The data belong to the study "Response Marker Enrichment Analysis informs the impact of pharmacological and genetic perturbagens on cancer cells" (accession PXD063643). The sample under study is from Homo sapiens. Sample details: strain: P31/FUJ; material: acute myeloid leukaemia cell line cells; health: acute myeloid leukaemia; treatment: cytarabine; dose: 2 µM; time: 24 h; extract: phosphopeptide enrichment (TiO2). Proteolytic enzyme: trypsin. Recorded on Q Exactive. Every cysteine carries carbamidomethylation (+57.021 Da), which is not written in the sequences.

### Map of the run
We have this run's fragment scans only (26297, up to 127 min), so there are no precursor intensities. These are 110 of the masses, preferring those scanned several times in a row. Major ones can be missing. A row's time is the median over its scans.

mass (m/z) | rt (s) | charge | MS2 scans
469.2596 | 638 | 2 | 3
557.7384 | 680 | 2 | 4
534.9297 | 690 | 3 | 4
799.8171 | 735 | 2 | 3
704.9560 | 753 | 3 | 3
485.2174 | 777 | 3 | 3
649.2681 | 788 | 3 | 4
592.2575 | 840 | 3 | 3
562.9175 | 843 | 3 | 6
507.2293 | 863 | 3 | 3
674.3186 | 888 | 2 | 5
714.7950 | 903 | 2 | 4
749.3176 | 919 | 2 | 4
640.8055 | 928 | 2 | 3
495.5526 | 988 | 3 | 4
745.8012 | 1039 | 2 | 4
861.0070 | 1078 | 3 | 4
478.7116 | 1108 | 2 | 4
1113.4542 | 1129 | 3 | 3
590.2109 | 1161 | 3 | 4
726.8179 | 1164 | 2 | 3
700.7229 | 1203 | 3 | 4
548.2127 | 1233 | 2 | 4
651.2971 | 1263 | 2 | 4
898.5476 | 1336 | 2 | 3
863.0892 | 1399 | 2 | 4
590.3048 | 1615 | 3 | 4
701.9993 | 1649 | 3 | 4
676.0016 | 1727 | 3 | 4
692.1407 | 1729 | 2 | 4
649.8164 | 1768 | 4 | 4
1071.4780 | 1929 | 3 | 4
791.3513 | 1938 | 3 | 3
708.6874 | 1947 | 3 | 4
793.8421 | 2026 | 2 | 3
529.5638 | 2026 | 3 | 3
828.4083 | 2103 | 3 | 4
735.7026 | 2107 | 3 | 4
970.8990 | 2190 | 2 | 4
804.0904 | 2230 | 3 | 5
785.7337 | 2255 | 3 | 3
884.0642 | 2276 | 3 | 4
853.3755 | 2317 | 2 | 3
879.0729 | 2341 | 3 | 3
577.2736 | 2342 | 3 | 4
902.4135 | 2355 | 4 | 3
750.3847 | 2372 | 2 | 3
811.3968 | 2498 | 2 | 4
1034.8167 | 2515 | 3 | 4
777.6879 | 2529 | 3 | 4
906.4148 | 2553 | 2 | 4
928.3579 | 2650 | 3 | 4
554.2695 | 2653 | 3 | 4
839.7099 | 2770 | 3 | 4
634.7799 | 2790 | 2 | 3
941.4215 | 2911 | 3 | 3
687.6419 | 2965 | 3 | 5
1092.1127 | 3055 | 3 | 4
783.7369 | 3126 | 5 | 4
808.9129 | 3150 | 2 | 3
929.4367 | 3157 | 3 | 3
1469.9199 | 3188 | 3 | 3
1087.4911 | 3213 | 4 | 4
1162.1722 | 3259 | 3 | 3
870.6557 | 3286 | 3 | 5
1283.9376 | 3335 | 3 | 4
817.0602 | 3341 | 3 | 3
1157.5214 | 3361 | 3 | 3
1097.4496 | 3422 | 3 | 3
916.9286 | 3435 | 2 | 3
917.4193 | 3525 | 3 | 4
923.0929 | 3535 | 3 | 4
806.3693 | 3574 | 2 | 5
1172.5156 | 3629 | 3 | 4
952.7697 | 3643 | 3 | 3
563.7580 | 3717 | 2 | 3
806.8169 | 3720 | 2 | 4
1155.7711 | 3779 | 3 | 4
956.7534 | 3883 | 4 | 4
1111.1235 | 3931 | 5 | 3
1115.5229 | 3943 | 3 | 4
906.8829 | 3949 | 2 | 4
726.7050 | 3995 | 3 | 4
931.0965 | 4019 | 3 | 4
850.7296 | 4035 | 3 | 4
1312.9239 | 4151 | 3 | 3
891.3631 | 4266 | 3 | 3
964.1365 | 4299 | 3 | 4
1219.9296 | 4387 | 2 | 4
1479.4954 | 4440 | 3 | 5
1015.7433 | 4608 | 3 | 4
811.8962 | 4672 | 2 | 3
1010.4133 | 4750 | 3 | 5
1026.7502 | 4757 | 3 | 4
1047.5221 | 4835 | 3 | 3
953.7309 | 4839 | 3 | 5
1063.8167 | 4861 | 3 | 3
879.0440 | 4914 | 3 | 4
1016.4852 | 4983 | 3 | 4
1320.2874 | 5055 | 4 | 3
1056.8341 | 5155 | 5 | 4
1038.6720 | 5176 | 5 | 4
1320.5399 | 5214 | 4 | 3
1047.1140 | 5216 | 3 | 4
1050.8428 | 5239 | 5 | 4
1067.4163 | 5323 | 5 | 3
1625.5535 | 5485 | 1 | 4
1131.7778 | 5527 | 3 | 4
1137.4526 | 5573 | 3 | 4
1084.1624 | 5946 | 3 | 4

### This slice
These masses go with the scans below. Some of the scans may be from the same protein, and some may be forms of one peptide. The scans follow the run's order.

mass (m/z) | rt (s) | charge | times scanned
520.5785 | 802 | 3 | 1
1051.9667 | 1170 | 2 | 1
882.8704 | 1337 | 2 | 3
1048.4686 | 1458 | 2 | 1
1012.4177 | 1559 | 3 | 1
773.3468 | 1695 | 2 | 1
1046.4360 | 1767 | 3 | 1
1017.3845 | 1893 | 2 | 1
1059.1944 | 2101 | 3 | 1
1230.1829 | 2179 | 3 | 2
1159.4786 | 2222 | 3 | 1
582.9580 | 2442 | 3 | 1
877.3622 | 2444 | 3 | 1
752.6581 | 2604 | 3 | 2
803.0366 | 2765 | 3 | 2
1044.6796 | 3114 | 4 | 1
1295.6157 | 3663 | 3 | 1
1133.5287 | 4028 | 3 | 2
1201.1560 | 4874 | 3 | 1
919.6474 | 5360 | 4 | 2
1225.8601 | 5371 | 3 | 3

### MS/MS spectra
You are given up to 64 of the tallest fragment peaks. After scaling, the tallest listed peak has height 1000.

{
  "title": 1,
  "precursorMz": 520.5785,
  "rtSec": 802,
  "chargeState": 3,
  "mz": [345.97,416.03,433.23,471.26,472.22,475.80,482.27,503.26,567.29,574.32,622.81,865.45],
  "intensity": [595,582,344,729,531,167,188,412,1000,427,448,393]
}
Proposed sequence: VTQGAAS[+79.9663]PGHGIQEK (prob. 90%)
Matched peaks: 433.23 is y8++; 503.26 is y10-H3PO4++; 567.29 is y12-H3PO4++; 574.32 is y5; 865.45 is y8

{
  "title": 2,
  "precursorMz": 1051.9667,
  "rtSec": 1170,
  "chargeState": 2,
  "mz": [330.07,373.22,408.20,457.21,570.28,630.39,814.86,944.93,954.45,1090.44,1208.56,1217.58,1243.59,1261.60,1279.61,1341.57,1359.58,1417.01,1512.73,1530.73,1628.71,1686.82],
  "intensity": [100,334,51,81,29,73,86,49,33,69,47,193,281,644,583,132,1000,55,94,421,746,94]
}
Proposed sequence: SNVSSPATPTASSSSSTT[+79.9663]PTR (prob. 20%); alternatively SNVSSPATPTASSSSS[+79.9663]TTPTR (prob. 10%); alternatively SNVSSPATPTASSSS[+79.9663]STTPTR (prob. 10%); alternatively SNVSSPATPTASSS[+79.9663]SSTTPTR (prob. 5%)
Too few site-determining ions to place the modification firmly.
Matched peaks for the leading candidate: 373.22 is y3; 457.21 is b5-H2O; 814.86 is y16++; 1090.44 is y10; 1261.60 is y13-H3PO4; 1341.57 is y13-H2O; 1359.58 is y13; 1530.73 is y16-H3PO4; 1628.71 is y16

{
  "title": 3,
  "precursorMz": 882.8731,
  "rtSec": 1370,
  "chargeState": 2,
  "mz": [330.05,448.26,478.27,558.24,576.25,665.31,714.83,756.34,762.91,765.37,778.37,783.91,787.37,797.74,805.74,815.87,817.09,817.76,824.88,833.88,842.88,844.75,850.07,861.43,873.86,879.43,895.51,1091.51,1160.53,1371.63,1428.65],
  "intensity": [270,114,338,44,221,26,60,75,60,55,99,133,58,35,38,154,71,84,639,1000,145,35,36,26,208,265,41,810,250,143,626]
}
Proposed sequence: HTGPNS[+79.9663]PDTANDGFVR (prob. 90%)
Matched peaks: 478.27 is y4; 576.25 is b6-H3PO4; 714.83 is y14-H3PO4++; 778.37 is y7; 833.88 is precursor-H3PO4++; 861.43 is y8-H2O; 873.86 is precursor-H2O++; 879.43 is y8; 1091.51 is y10; 1160.53 is y11-H3PO4; 1371.63 is y13-H3PO4; 1428.65 is y14-H3PO4

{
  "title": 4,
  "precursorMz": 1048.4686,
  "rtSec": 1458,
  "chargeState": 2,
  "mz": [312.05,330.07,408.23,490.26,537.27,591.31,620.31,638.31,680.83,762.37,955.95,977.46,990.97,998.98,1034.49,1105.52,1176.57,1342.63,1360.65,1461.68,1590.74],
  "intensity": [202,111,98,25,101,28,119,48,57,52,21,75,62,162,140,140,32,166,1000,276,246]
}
Proposed sequence: S[+79.9663]PGALETPSAAGSQGNTASQGK (prob. 90%)
Matched peaks: 408.23 is b5-H3PO4; 490.26 is y5; 537.27 is b6-H3PO4; 591.31 is y6; 638.31 is b7-H3PO4; 680.83 is y15++; 762.37 is y8; 955.95 is y21-H2O++; 977.46 is y10; 1034.49 is y11; 1105.52 is y12; 1176.57 is y13; 1342.63 is y15-H2O; 1360.65 is y15; 1461.68 is y16; 1590.74 is y17

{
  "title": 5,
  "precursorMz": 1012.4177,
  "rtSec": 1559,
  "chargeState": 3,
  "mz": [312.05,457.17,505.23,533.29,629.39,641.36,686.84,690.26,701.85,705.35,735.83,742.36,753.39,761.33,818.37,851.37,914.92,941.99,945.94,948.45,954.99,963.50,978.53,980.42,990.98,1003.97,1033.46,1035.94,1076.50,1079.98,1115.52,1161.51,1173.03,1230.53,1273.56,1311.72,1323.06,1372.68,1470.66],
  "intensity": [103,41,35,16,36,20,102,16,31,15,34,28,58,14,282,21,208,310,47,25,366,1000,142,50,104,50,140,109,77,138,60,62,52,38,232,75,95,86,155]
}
Proposed sequence: EYVSNDAAQS[+79.9663]DDEEKLQSQPTDTDGGR (prob. 85%)
Matched peaks: 505.23 is y5; 701.85 is y13++; 818.37 is y8; 1033.46 is y10; 1079.98 is y20-H3PO4++; 1161.51 is y11; 1273.56 is y24-H3PO4++

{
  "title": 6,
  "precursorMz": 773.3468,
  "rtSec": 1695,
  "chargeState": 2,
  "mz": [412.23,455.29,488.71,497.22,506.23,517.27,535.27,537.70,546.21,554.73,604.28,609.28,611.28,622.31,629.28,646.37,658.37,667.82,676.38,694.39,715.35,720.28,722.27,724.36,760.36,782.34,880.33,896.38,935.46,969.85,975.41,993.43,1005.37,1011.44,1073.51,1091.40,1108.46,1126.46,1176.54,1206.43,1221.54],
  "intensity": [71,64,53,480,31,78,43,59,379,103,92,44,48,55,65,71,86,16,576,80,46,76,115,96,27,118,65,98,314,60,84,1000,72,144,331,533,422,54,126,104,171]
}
Proposed sequence: LLIDPNCSGHS[+79.9663]PR (prob. 98%)
Matched peaks: 455.29 is b4; 497.22 is y9-H3PO4++; 535.27 is y5-H3PO4; 537.70 is y9-NH3++; 546.21 is y9++; 554.73 is y10-H3PO4++; 611.28 is y11-H3PO4++; 622.31 is y6-H3PO4; 667.82 is y12-H3PO4++; 720.28 is y6; 724.36 is precursor-H3PO4++; 782.34 is y7-H3PO4; 880.33 is y7; 896.38 is y8-H3PO4; 993.43 is y9-H3PO4; 1091.40 is y9; 1108.46 is y10-H3PO4; 1176.54 is b11-H3PO4; 1206.43 is y10; 1221.54 is y11-H3PO4

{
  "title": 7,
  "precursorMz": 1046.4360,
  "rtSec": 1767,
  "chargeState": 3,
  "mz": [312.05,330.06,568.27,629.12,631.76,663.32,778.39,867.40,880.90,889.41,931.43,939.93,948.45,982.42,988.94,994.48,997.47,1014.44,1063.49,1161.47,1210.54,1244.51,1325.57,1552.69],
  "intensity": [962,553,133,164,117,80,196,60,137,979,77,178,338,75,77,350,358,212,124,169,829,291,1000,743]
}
Proposed sequence: GS[+79.9663]PSHSKS[+79.9663]PAYTPQNLDSESESGSSIAEK (prob. 50%); alternatively GSPS[+79.9663]HSKS[+79.9663]PAYTPQNLDSESESGSSIAEK (prob. 15%); alternatively GSPSHS[+79.9663]KS[+79.9663]PAYTPQNLDSESESGSSIAEK (prob. 10%)
Too few site-determining ions to place the modification firmly.
Matched peaks for the leading candidate: 568.27 is int. PQNLD; 631.76 is b12-H3PO4++; 663.32 is b7-H3PO4; 778.39 is y8; 880.90 is y17-NH3++; 889.41 is y17++; 931.43 is y18-NH3++; 939.93 is y18++; 994.48 is y10; 1161.47 is b11-H3PO4; 1210.54 is y12; 1325.57 is y13; 1552.69 is y15

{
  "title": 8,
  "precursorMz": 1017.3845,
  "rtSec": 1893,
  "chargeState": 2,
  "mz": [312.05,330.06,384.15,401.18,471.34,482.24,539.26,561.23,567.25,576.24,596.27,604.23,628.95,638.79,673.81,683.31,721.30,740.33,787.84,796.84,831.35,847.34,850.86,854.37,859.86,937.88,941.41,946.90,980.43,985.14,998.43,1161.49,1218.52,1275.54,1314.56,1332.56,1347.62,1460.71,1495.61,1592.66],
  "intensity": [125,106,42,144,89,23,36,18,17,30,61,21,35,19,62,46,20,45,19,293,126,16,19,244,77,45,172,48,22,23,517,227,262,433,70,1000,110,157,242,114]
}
Proposed sequence: GGTTM[+15.9949]AS[+79.9663]GGRFRCPS[+79.9663]CR (prob. 20%); alternatively GGTT[+79.9663]M[+15.9949]ASGGRFRCPS[+79.9663]CR (prob. 15%); alternatively GGT[+79.9663]TM[+15.9949]ASGGRFRCPS[+79.9663]CR (prob. 15%)
Too few site-determining ions to place the modification firmly.
Matched peaks for the leading candidate: 604.23 is b7-H3PO4; 1218.52 is y8; 1275.54 is b12; 1332.56 is y10

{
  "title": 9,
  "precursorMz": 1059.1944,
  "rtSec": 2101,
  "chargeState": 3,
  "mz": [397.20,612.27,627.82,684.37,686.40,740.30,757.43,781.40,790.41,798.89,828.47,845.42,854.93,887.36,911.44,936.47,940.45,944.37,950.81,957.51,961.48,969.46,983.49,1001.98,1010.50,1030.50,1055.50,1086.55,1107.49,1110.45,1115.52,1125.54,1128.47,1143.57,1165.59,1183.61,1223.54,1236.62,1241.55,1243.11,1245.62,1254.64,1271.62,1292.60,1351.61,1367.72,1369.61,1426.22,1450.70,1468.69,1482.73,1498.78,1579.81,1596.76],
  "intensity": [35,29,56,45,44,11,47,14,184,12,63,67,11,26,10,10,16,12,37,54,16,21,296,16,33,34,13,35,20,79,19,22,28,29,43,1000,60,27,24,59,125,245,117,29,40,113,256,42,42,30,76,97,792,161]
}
Proposed sequence: VKPPPS[+79.9663]PTTEGPSLQPDLAPEEAAGTQRPK (prob. 80%)
Matched peaks: 627.82 is y12++; 684.37 is y13++; 686.40 is y6; 757.43 is y7; 781.40 is y15-H2O++; 790.41 is y15++; 798.89 is b15++; 828.47 is y8; 845.42 is y16-H2O++; 957.51 is y9; 961.48 is b18++; 1086.55 is y10; 1165.59 is y11-H2O; 1183.61 is y11; 1236.62 is y12-H2O; 1245.62 is y24++; 1254.64 is y12; 1367.72 is y13; 1450.70 is b14-H2O; 1468.69 is b14; 1482.73 is y14; 1498.78 is b15-H3PO4; 1579.81 is y15; 1596.76 is b15

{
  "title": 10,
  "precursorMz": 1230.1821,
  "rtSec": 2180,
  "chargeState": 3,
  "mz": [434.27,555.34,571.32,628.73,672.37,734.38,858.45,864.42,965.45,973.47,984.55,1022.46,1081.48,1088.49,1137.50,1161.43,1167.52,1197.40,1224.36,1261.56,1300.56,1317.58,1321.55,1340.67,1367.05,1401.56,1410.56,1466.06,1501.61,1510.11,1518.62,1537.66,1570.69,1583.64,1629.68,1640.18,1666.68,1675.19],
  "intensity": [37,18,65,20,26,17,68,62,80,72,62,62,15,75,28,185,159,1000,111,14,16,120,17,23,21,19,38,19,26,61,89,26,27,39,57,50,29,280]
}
Proposed sequence: no confident match

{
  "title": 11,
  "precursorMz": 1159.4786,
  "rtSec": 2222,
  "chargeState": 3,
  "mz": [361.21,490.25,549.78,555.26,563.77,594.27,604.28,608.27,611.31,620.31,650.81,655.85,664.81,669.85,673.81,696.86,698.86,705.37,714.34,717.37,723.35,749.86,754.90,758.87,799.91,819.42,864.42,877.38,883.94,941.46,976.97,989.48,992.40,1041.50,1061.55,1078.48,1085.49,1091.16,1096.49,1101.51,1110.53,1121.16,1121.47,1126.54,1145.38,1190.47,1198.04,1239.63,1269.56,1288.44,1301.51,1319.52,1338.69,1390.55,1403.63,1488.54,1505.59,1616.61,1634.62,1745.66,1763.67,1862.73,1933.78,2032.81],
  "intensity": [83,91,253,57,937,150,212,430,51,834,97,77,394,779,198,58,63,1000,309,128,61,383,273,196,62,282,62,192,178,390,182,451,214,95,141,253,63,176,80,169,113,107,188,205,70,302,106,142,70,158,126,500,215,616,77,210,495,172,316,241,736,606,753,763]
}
Proposed sequence: GPPTQELDRDSEEEEEEDDEDGEDEEEVPK picked at isotope +1 (prob. 55%)
Matched peaks: 555.26 is b10++; 705.37 is b7-H2O; 1319.52 is y22++; 1390.55 is y12; 1488.54 is y13-NH3; 1505.59 is y13; 1616.61 is b28++; 1634.62 is y14; 1745.66 is y15-H2O; 1763.67 is y15

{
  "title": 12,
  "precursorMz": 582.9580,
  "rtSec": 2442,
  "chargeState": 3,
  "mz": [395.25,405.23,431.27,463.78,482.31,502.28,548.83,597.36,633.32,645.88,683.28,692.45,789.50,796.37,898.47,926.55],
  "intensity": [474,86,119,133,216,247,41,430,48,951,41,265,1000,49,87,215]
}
Proposed sequence: SS[+79.9663]SDPPAVHPPLPPLR (prob. 35%); alternatively S[+79.9663]SSDPPAVHPPLPPLR (prob. 30%); alternatively SSS[+79.9663]DPPAVHPPLPPLR (prob. 25%)
Too few site-determining ions to place the modification firmly.
Matched peaks for the leading candidate: 395.25 is y7++; 463.78 is y8++; 482.31 is y4; 548.83 is y10++; 597.36 is y11++; 645.88 is y12++; 692.45 is y6; 789.50 is y7; 926.55 is y8

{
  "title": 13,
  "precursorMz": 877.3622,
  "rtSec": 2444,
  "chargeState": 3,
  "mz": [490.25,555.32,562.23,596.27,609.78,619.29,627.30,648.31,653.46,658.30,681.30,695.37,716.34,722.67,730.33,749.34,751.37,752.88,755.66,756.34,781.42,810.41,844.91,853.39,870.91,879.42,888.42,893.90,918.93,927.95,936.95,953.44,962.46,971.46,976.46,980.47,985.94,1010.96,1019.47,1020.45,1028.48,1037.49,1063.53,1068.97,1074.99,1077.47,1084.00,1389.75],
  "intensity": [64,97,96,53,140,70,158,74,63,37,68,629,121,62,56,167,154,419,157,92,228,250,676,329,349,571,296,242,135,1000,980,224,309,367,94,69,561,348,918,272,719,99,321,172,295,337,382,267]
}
Proposed sequence: SYQNS[+79.9663]PSS[+79.9663]DDGIRPLPEYSTEK (prob. 90%)
Matched peaks: 562.23 is b5-H3PO4; 627.30 is y5; 695.37 is y12++; 752.88 is y13++; 756.34 is y6; 810.41 is y14++; 844.91 is y15-H3PO4++; 853.39 is y7; 888.42 is y16-H3PO4++; 893.90 is y15++; 936.95 is y17-H3PO4++; 985.94 is y17++; 1020.45 is y18-H3PO4++; 1063.53 is y9; 1077.47 is y19-H3PO4++; 1389.75 is y12

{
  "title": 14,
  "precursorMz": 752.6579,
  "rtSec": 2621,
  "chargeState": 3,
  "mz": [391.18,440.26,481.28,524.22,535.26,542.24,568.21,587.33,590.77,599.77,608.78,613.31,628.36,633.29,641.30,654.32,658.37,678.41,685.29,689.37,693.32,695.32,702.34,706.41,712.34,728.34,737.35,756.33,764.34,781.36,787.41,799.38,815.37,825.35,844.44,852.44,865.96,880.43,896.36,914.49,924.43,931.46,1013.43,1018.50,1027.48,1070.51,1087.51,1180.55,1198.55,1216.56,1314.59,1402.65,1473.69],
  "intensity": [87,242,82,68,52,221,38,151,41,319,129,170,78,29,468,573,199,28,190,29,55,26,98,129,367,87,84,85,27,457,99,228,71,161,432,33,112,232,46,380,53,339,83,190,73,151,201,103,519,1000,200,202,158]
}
Proposed sequence: SPTMHQVQS[+79.9663]PMLGS[+79.9663]PSGNLK (prob. 45%); alternatively SPTMHQVQS[+79.9663]PMLGSPS[+79.9663]GNLK (prob. 10%)
Too few site-determining ions to place the modification firmly.
Matched peaks for the leading candidate: 391.18 is b7++; 542.24 is y10++; 590.77 is y11++; 764.34 is b7-NH3; 781.36 is b7

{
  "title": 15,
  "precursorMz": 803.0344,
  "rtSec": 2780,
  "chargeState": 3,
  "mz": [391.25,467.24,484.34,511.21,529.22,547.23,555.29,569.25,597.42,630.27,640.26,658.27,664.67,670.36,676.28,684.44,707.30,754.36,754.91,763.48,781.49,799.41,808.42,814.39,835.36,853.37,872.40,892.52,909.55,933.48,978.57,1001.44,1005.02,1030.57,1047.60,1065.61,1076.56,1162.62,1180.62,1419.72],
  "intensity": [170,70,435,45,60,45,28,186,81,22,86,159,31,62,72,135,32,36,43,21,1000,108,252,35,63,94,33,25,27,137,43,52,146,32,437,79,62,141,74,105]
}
Proposed sequence: SGTAETEPVEQDSS[+79.9663]QPSLPLVR (prob. 75%); alternatively SGTAETEPVEQDS[+79.9663]SQPSLPLVR (prob. 10%)
Too few site-determining ions to place the modification firmly.
Matched peaks for the leading candidate: 391.25 is y7++; 529.22 is b6-H2O; 547.23 is b6; 569.25 is int. PVEQD; 597.42 is y5; 658.27 is b7-H2O; 676.28 is b7; 684.44 is y6; 763.48 is y7-H2O; 781.49 is y7; 872.40 is b9; 892.52 is y8-NH3; 909.55 is y8; 978.57 is y9-H3PO4; 1001.44 is b10; 1065.61 is y10-H3PO4; 1076.56 is y9; 1180.62 is y11-H3PO4

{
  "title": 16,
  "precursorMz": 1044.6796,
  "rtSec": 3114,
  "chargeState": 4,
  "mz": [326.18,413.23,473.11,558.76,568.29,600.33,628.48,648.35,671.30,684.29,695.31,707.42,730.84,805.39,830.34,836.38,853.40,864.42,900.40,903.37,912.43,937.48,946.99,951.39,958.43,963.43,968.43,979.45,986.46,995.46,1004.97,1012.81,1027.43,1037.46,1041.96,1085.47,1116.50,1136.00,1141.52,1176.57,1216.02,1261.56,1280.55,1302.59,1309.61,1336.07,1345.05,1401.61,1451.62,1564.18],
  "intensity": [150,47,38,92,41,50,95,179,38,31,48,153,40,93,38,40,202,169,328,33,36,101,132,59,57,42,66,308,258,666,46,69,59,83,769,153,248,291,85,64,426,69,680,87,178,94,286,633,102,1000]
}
Proposed sequence: GSCEITTREYCEFMHGYFHEEAT[+79.9663]LCSQVHCLDK picked at isotope +1 (prob. 45%); alternatively GSCEITTREYCEFMHGYFHEEATLCS[+79.9663]QVHCLDK picked at isotope +1 (prob. 15%)
Too few site-determining ions to place the modification firmly.
Matched peaks for the leading candidate: 836.38 is y14-H3PO4++; 951.39 is b15++; 986.46 is y8; 1027.43 is y16++; 1336.07 is y21-H2O++; 1345.05 is y21++

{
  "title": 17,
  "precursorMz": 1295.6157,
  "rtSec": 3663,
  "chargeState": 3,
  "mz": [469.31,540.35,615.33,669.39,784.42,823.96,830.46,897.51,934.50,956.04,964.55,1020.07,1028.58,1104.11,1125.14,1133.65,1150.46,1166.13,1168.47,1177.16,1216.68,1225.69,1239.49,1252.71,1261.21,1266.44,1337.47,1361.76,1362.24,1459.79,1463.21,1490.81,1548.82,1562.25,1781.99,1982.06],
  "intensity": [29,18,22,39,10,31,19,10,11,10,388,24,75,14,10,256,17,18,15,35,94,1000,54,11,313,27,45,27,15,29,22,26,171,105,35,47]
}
Proposed sequence: LLEDS[+79.9663]DS[+79.9663]EDEAAPSPLQPALRPNPTAILDEAPKPK (prob. 90%)
Matched peaks: 469.31 is y4; 540.35 is y5; 669.39 is y6; 784.42 is y7; 823.96 is y15++; 897.51 is y8; 956.04 is y18-NH3++; 964.55 is y18++; 1020.07 is y19-NH3++; 1028.58 is y19++; 1125.14 is y21-NH3++; 1133.65 is y21++; 1177.16 is y22++; 1216.68 is y23-H2O++; 1225.69 is y23++; 1261.21 is y24++; 1266.44 is b11-H3PO4; 1337.47 is b12-H3PO4; 1490.81 is y14

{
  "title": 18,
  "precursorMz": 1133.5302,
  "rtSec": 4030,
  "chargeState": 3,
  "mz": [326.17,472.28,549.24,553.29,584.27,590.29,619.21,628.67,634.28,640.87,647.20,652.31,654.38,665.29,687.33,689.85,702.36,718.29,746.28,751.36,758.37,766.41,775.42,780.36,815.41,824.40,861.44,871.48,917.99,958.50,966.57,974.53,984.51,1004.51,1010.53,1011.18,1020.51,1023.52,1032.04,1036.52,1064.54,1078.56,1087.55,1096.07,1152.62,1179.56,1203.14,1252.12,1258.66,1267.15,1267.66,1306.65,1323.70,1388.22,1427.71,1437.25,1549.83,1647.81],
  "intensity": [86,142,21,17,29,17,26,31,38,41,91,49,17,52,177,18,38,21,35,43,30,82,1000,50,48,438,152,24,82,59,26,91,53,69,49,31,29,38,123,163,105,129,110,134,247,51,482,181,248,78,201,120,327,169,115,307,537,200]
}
Proposed sequence: SSSS[+79.9663]PELQTLQDILGDPGDKADVGRLS[+79.9663]PEVK (prob. 55%); alternatively SS[+79.9663]SSPELQTLQDILGDPGDKADVGRLS[+79.9663]PEVK (prob. 15%); alternatively SSS[+79.9663]SPELQTLQDILGDPGDKADVGRLS[+79.9663]PEVK (prob. 15%); alternatively S[+79.9663]SSSPELQTLQDILGDPGDKADVGRLS[+79.9663]PEVK (prob. 10%)
Too few site-determining ions to place the modification firmly.
Matched peaks for the leading candidate: 326.17 is int. PEV; 472.28 is y4; 590.29 is y10++; 640.87 is y12-H3PO4++; 654.38 is y6-H3PO4; 689.85 is y12++; 775.42 is y15-H3PO4++; 815.41 is y15-H2O++; 824.40 is y15++; 861.44 is y17-H3PO4++; 917.99 is y18-H3PO4++; 966.57 is y9-H3PO4; 974.53 is y19-H3PO4++; 1023.52 is y19++; 1032.04 is y20-H3PO4++; 1064.54 is y9; 1096.07 is y21-H3PO4++; 1152.62 is y11-H3PO4; 1179.56 is y10; 1203.14 is y23-H3PO4++; 1252.12 is y23++; 1267.15 is y24-H3PO4++; 1323.70 is y25-H3PO4++; 1388.22 is y26-H3PO4++; 1549.83 is y15-H3PO4; 1647.81 is y15

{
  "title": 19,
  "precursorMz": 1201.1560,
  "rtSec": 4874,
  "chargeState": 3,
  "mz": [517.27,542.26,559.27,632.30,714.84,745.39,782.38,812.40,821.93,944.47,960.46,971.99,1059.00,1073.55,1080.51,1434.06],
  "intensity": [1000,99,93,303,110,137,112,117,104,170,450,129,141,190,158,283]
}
Proposed sequence: S[+79.9663]PSSDLDTDAEGDDFELLDQS[+79.9663]ELSQLDPASSR picked at isotope +2 (prob. 25%); alternatively SPSS[+79.9663]DLDTDAEGDDFELLDQS[+79.9663]ELSQLDPASSR picked at isotope +2 (prob. 10%); alternatively SPS[+79.9663]SDLDTDAEGDDFELLDQS[+79.9663]ELSQLDPASSR picked at isotope +2 (prob. 5%)
Too few site-determining ions to place the modification firmly.
Matched peaks for the leading candidate: 517.27 is y5; 632.30 is y6; 745.39 is y7; 960.46 is y9; 1073.55 is y10

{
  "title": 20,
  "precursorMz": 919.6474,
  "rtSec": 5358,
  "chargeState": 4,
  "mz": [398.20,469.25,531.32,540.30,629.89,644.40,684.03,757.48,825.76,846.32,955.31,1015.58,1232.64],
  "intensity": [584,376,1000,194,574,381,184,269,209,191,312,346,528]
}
Proposed sequence: ALENGDADEPSFSDPEDFVDDVS[+79.9663]EEELLGDVLK (prob. 35%); alternatively ALENGDADEPS[+79.9663]FSDPEDFVDDVSEEELLGDVLK (prob. 10%); alternatively ALENGDADEPSFS[+79.9663]DPEDFVDDVSEEELLGDVLK (prob. 10%)
Too few site-determining ions to place the modification firmly.
Matched peaks for the leading candidate: 531.32 is y5; 644.40 is y6; 757.48 is y7; 1015.58 is y9

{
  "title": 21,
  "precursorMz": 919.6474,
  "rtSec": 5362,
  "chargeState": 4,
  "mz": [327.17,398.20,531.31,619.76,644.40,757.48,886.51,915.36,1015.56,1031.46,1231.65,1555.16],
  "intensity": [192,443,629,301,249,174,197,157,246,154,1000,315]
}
Proposed sequence: ALENGDADEPSFS[+79.9663]DPEDFVDDVSEEELLGDVLK (prob. 30%); alternatively ALENGDADEPS[+79.9663]FSDPEDFVDDVSEEELLGDVLK (prob. 25%)
Too few site-determining ions to place the modification firmly.
Matched peaks for the leading candidate: 531.31 is y5; 644.40 is y6; 757.48 is y7; 886.51 is y8; 915.36 is b9; 1015.56 is y9; 1231.65 is y11

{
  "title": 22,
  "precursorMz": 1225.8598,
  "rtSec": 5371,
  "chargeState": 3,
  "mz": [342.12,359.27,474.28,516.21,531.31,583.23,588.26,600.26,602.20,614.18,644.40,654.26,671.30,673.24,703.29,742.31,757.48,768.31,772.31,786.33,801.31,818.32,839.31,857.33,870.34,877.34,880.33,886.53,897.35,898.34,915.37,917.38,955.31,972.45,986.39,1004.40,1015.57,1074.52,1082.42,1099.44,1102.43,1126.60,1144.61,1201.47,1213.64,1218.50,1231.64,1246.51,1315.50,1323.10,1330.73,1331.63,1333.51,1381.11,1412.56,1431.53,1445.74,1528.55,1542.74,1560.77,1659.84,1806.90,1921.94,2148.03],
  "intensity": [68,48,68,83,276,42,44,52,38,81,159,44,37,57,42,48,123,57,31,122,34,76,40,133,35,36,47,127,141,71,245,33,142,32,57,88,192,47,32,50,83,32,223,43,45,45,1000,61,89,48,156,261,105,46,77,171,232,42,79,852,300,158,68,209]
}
Proposed sequence: ALENGDADEPSFS[+79.9663]DPEDFVDDVSEEELLGDVLK (prob. 85%); alternatively ALENGDADEPS[+79.9663]FSDPEDFVDDVSEEELLGDVLK (prob. 10%)
Too few site-determining ions to place the modification firmly.
Matched peaks for the leading candidate: 359.27 is y3; 531.31 is y5; 583.23 is b6-NH3; 600.26 is b6; 614.18 is int. PSFS[+79.9663]D; 644.40 is y6; 671.30 is b7; 703.29 is int. PEDFVD; 757.48 is y7; 768.31 is b8-H2O; 786.33 is b8; 886.53 is y8; 897.35 is b9-H2O; 898.34 is b9-NH3; 915.37 is b9; 1015.57 is y9; 1074.52 is y19++; 1082.42 is b11-NH3; 1099.44 is b11; 1126.60 is y10-H2O; 1144.61 is y10; 1213.64 is y11-H2O; 1231.64 is y11; 1246.51 is b12; 1330.73 is y12; 1381.11 is y24++; 1445.74 is y13; 1528.55 is b14; 1542.74 is y14-H2O; 1560.77 is y14; 1659.84 is y15; 1806.90 is y16; 1921.94 is y17; 2148.03 is y19

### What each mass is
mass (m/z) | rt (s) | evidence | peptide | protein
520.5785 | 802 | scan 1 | VTQGAAS[+79.9663]PGHGIQEK | SP110
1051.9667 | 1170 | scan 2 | SNVSSPATPTASSSSSTT[+79.9663]PTR (only a guess) | TP53BP1, if the peptide is right
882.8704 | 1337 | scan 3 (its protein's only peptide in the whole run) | HTGPNS[+79.9663]PDTANDGFVR | HNRNPH1 (or a close relative) (rests on one peptide)
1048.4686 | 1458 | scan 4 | S[+79.9663]PGALETPSAAGSQGNTASQGK | PALM2AKAP2
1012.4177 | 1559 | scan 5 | EYVSNDAAQS[+79.9663]DDEEKLQSQPTDTDGGR | WDR44
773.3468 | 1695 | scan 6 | LLIDPNCSGHS[+79.9663]PR | DGCR8
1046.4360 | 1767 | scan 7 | GS[+79.9663]PSHSKS[+79.9663]PAYTPQNLDSESESGSSIAEK (uncertain) | MED1, if the peptide is right
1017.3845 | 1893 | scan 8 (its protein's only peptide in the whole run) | GGTTM[+15.9949]AS[+79.9663]GGRFRCPS[+79.9663]CR (only a guess) | TRIM55, if the peptide is right (rests on one peptide)
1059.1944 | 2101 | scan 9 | VKPPPS[+79.9663]PTTEGPSLQPDLAPEEAAGTQRPK (uncertain) | PALM2AKAP2, if the peptide is right
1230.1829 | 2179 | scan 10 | not assigned | -
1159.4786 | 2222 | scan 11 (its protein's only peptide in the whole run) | GPPTQELDRDSEEEEEEDDEDGEDEEEVPK picked at isotope +1 (uncertain) | GSE1, if the peptide is right (rests on one peptide)
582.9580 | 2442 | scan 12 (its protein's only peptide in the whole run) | SS[+79.9663]SDPPAVHPPLPPLR (site uncertain) | ASAP2 (rests on one peptide)
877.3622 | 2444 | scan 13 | SYQNS[+79.9663]PSS[+79.9663]DDGIRPLPEYSTEK | MED1
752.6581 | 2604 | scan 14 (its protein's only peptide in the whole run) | SPTMHQVQS[+79.9663]PMLGS[+79.9663]PSGNLK (only a guess) | BCL9, if the peptide is right (rests on one peptide)
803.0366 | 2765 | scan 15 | SGTAETEPVEQDSS[+79.9663]QPSLPLVR (site uncertain) | TP53BP1
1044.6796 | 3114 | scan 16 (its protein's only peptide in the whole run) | GSCEITTREYCEFMHGYFHEEAT[+79.9663]LCSQVHCLDK picked at isotope +1 (only a guess) | RHBDF2, if the peptide is right (rests on one peptide)
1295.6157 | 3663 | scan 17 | LLEDS[+79.9663]DS[+79.9663]EDEAAPSPLQPALRPNPTAILDEAPKPK | YJU2
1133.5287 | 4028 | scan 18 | SSSS[+79.9663]PELQTLQDILGDPGDKADVGRLS[+79.9663]PEVK (site uncertain) | TSC2
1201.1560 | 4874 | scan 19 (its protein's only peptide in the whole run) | S[+79.9663]PSSDLDTDAEGDDFELLDQS[+79.9663]ELSQLDPASSR picked at isotope +2 (only a guess) | RETREG3, if the peptide is right (rests on one peptide)
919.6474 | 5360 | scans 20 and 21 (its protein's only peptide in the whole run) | ALENGDADEPSFSDPEDFVDDVS[+79.9663]EEELLGDVLK (only a guess) | EIF3B, if the peptide is right (rests on one peptide)
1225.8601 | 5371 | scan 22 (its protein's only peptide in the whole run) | ALENGDADEPSFS[+79.9663]DPEDFVDDVSEEELLGDVLK (site uncertain) | EIF3B (rests on one peptide)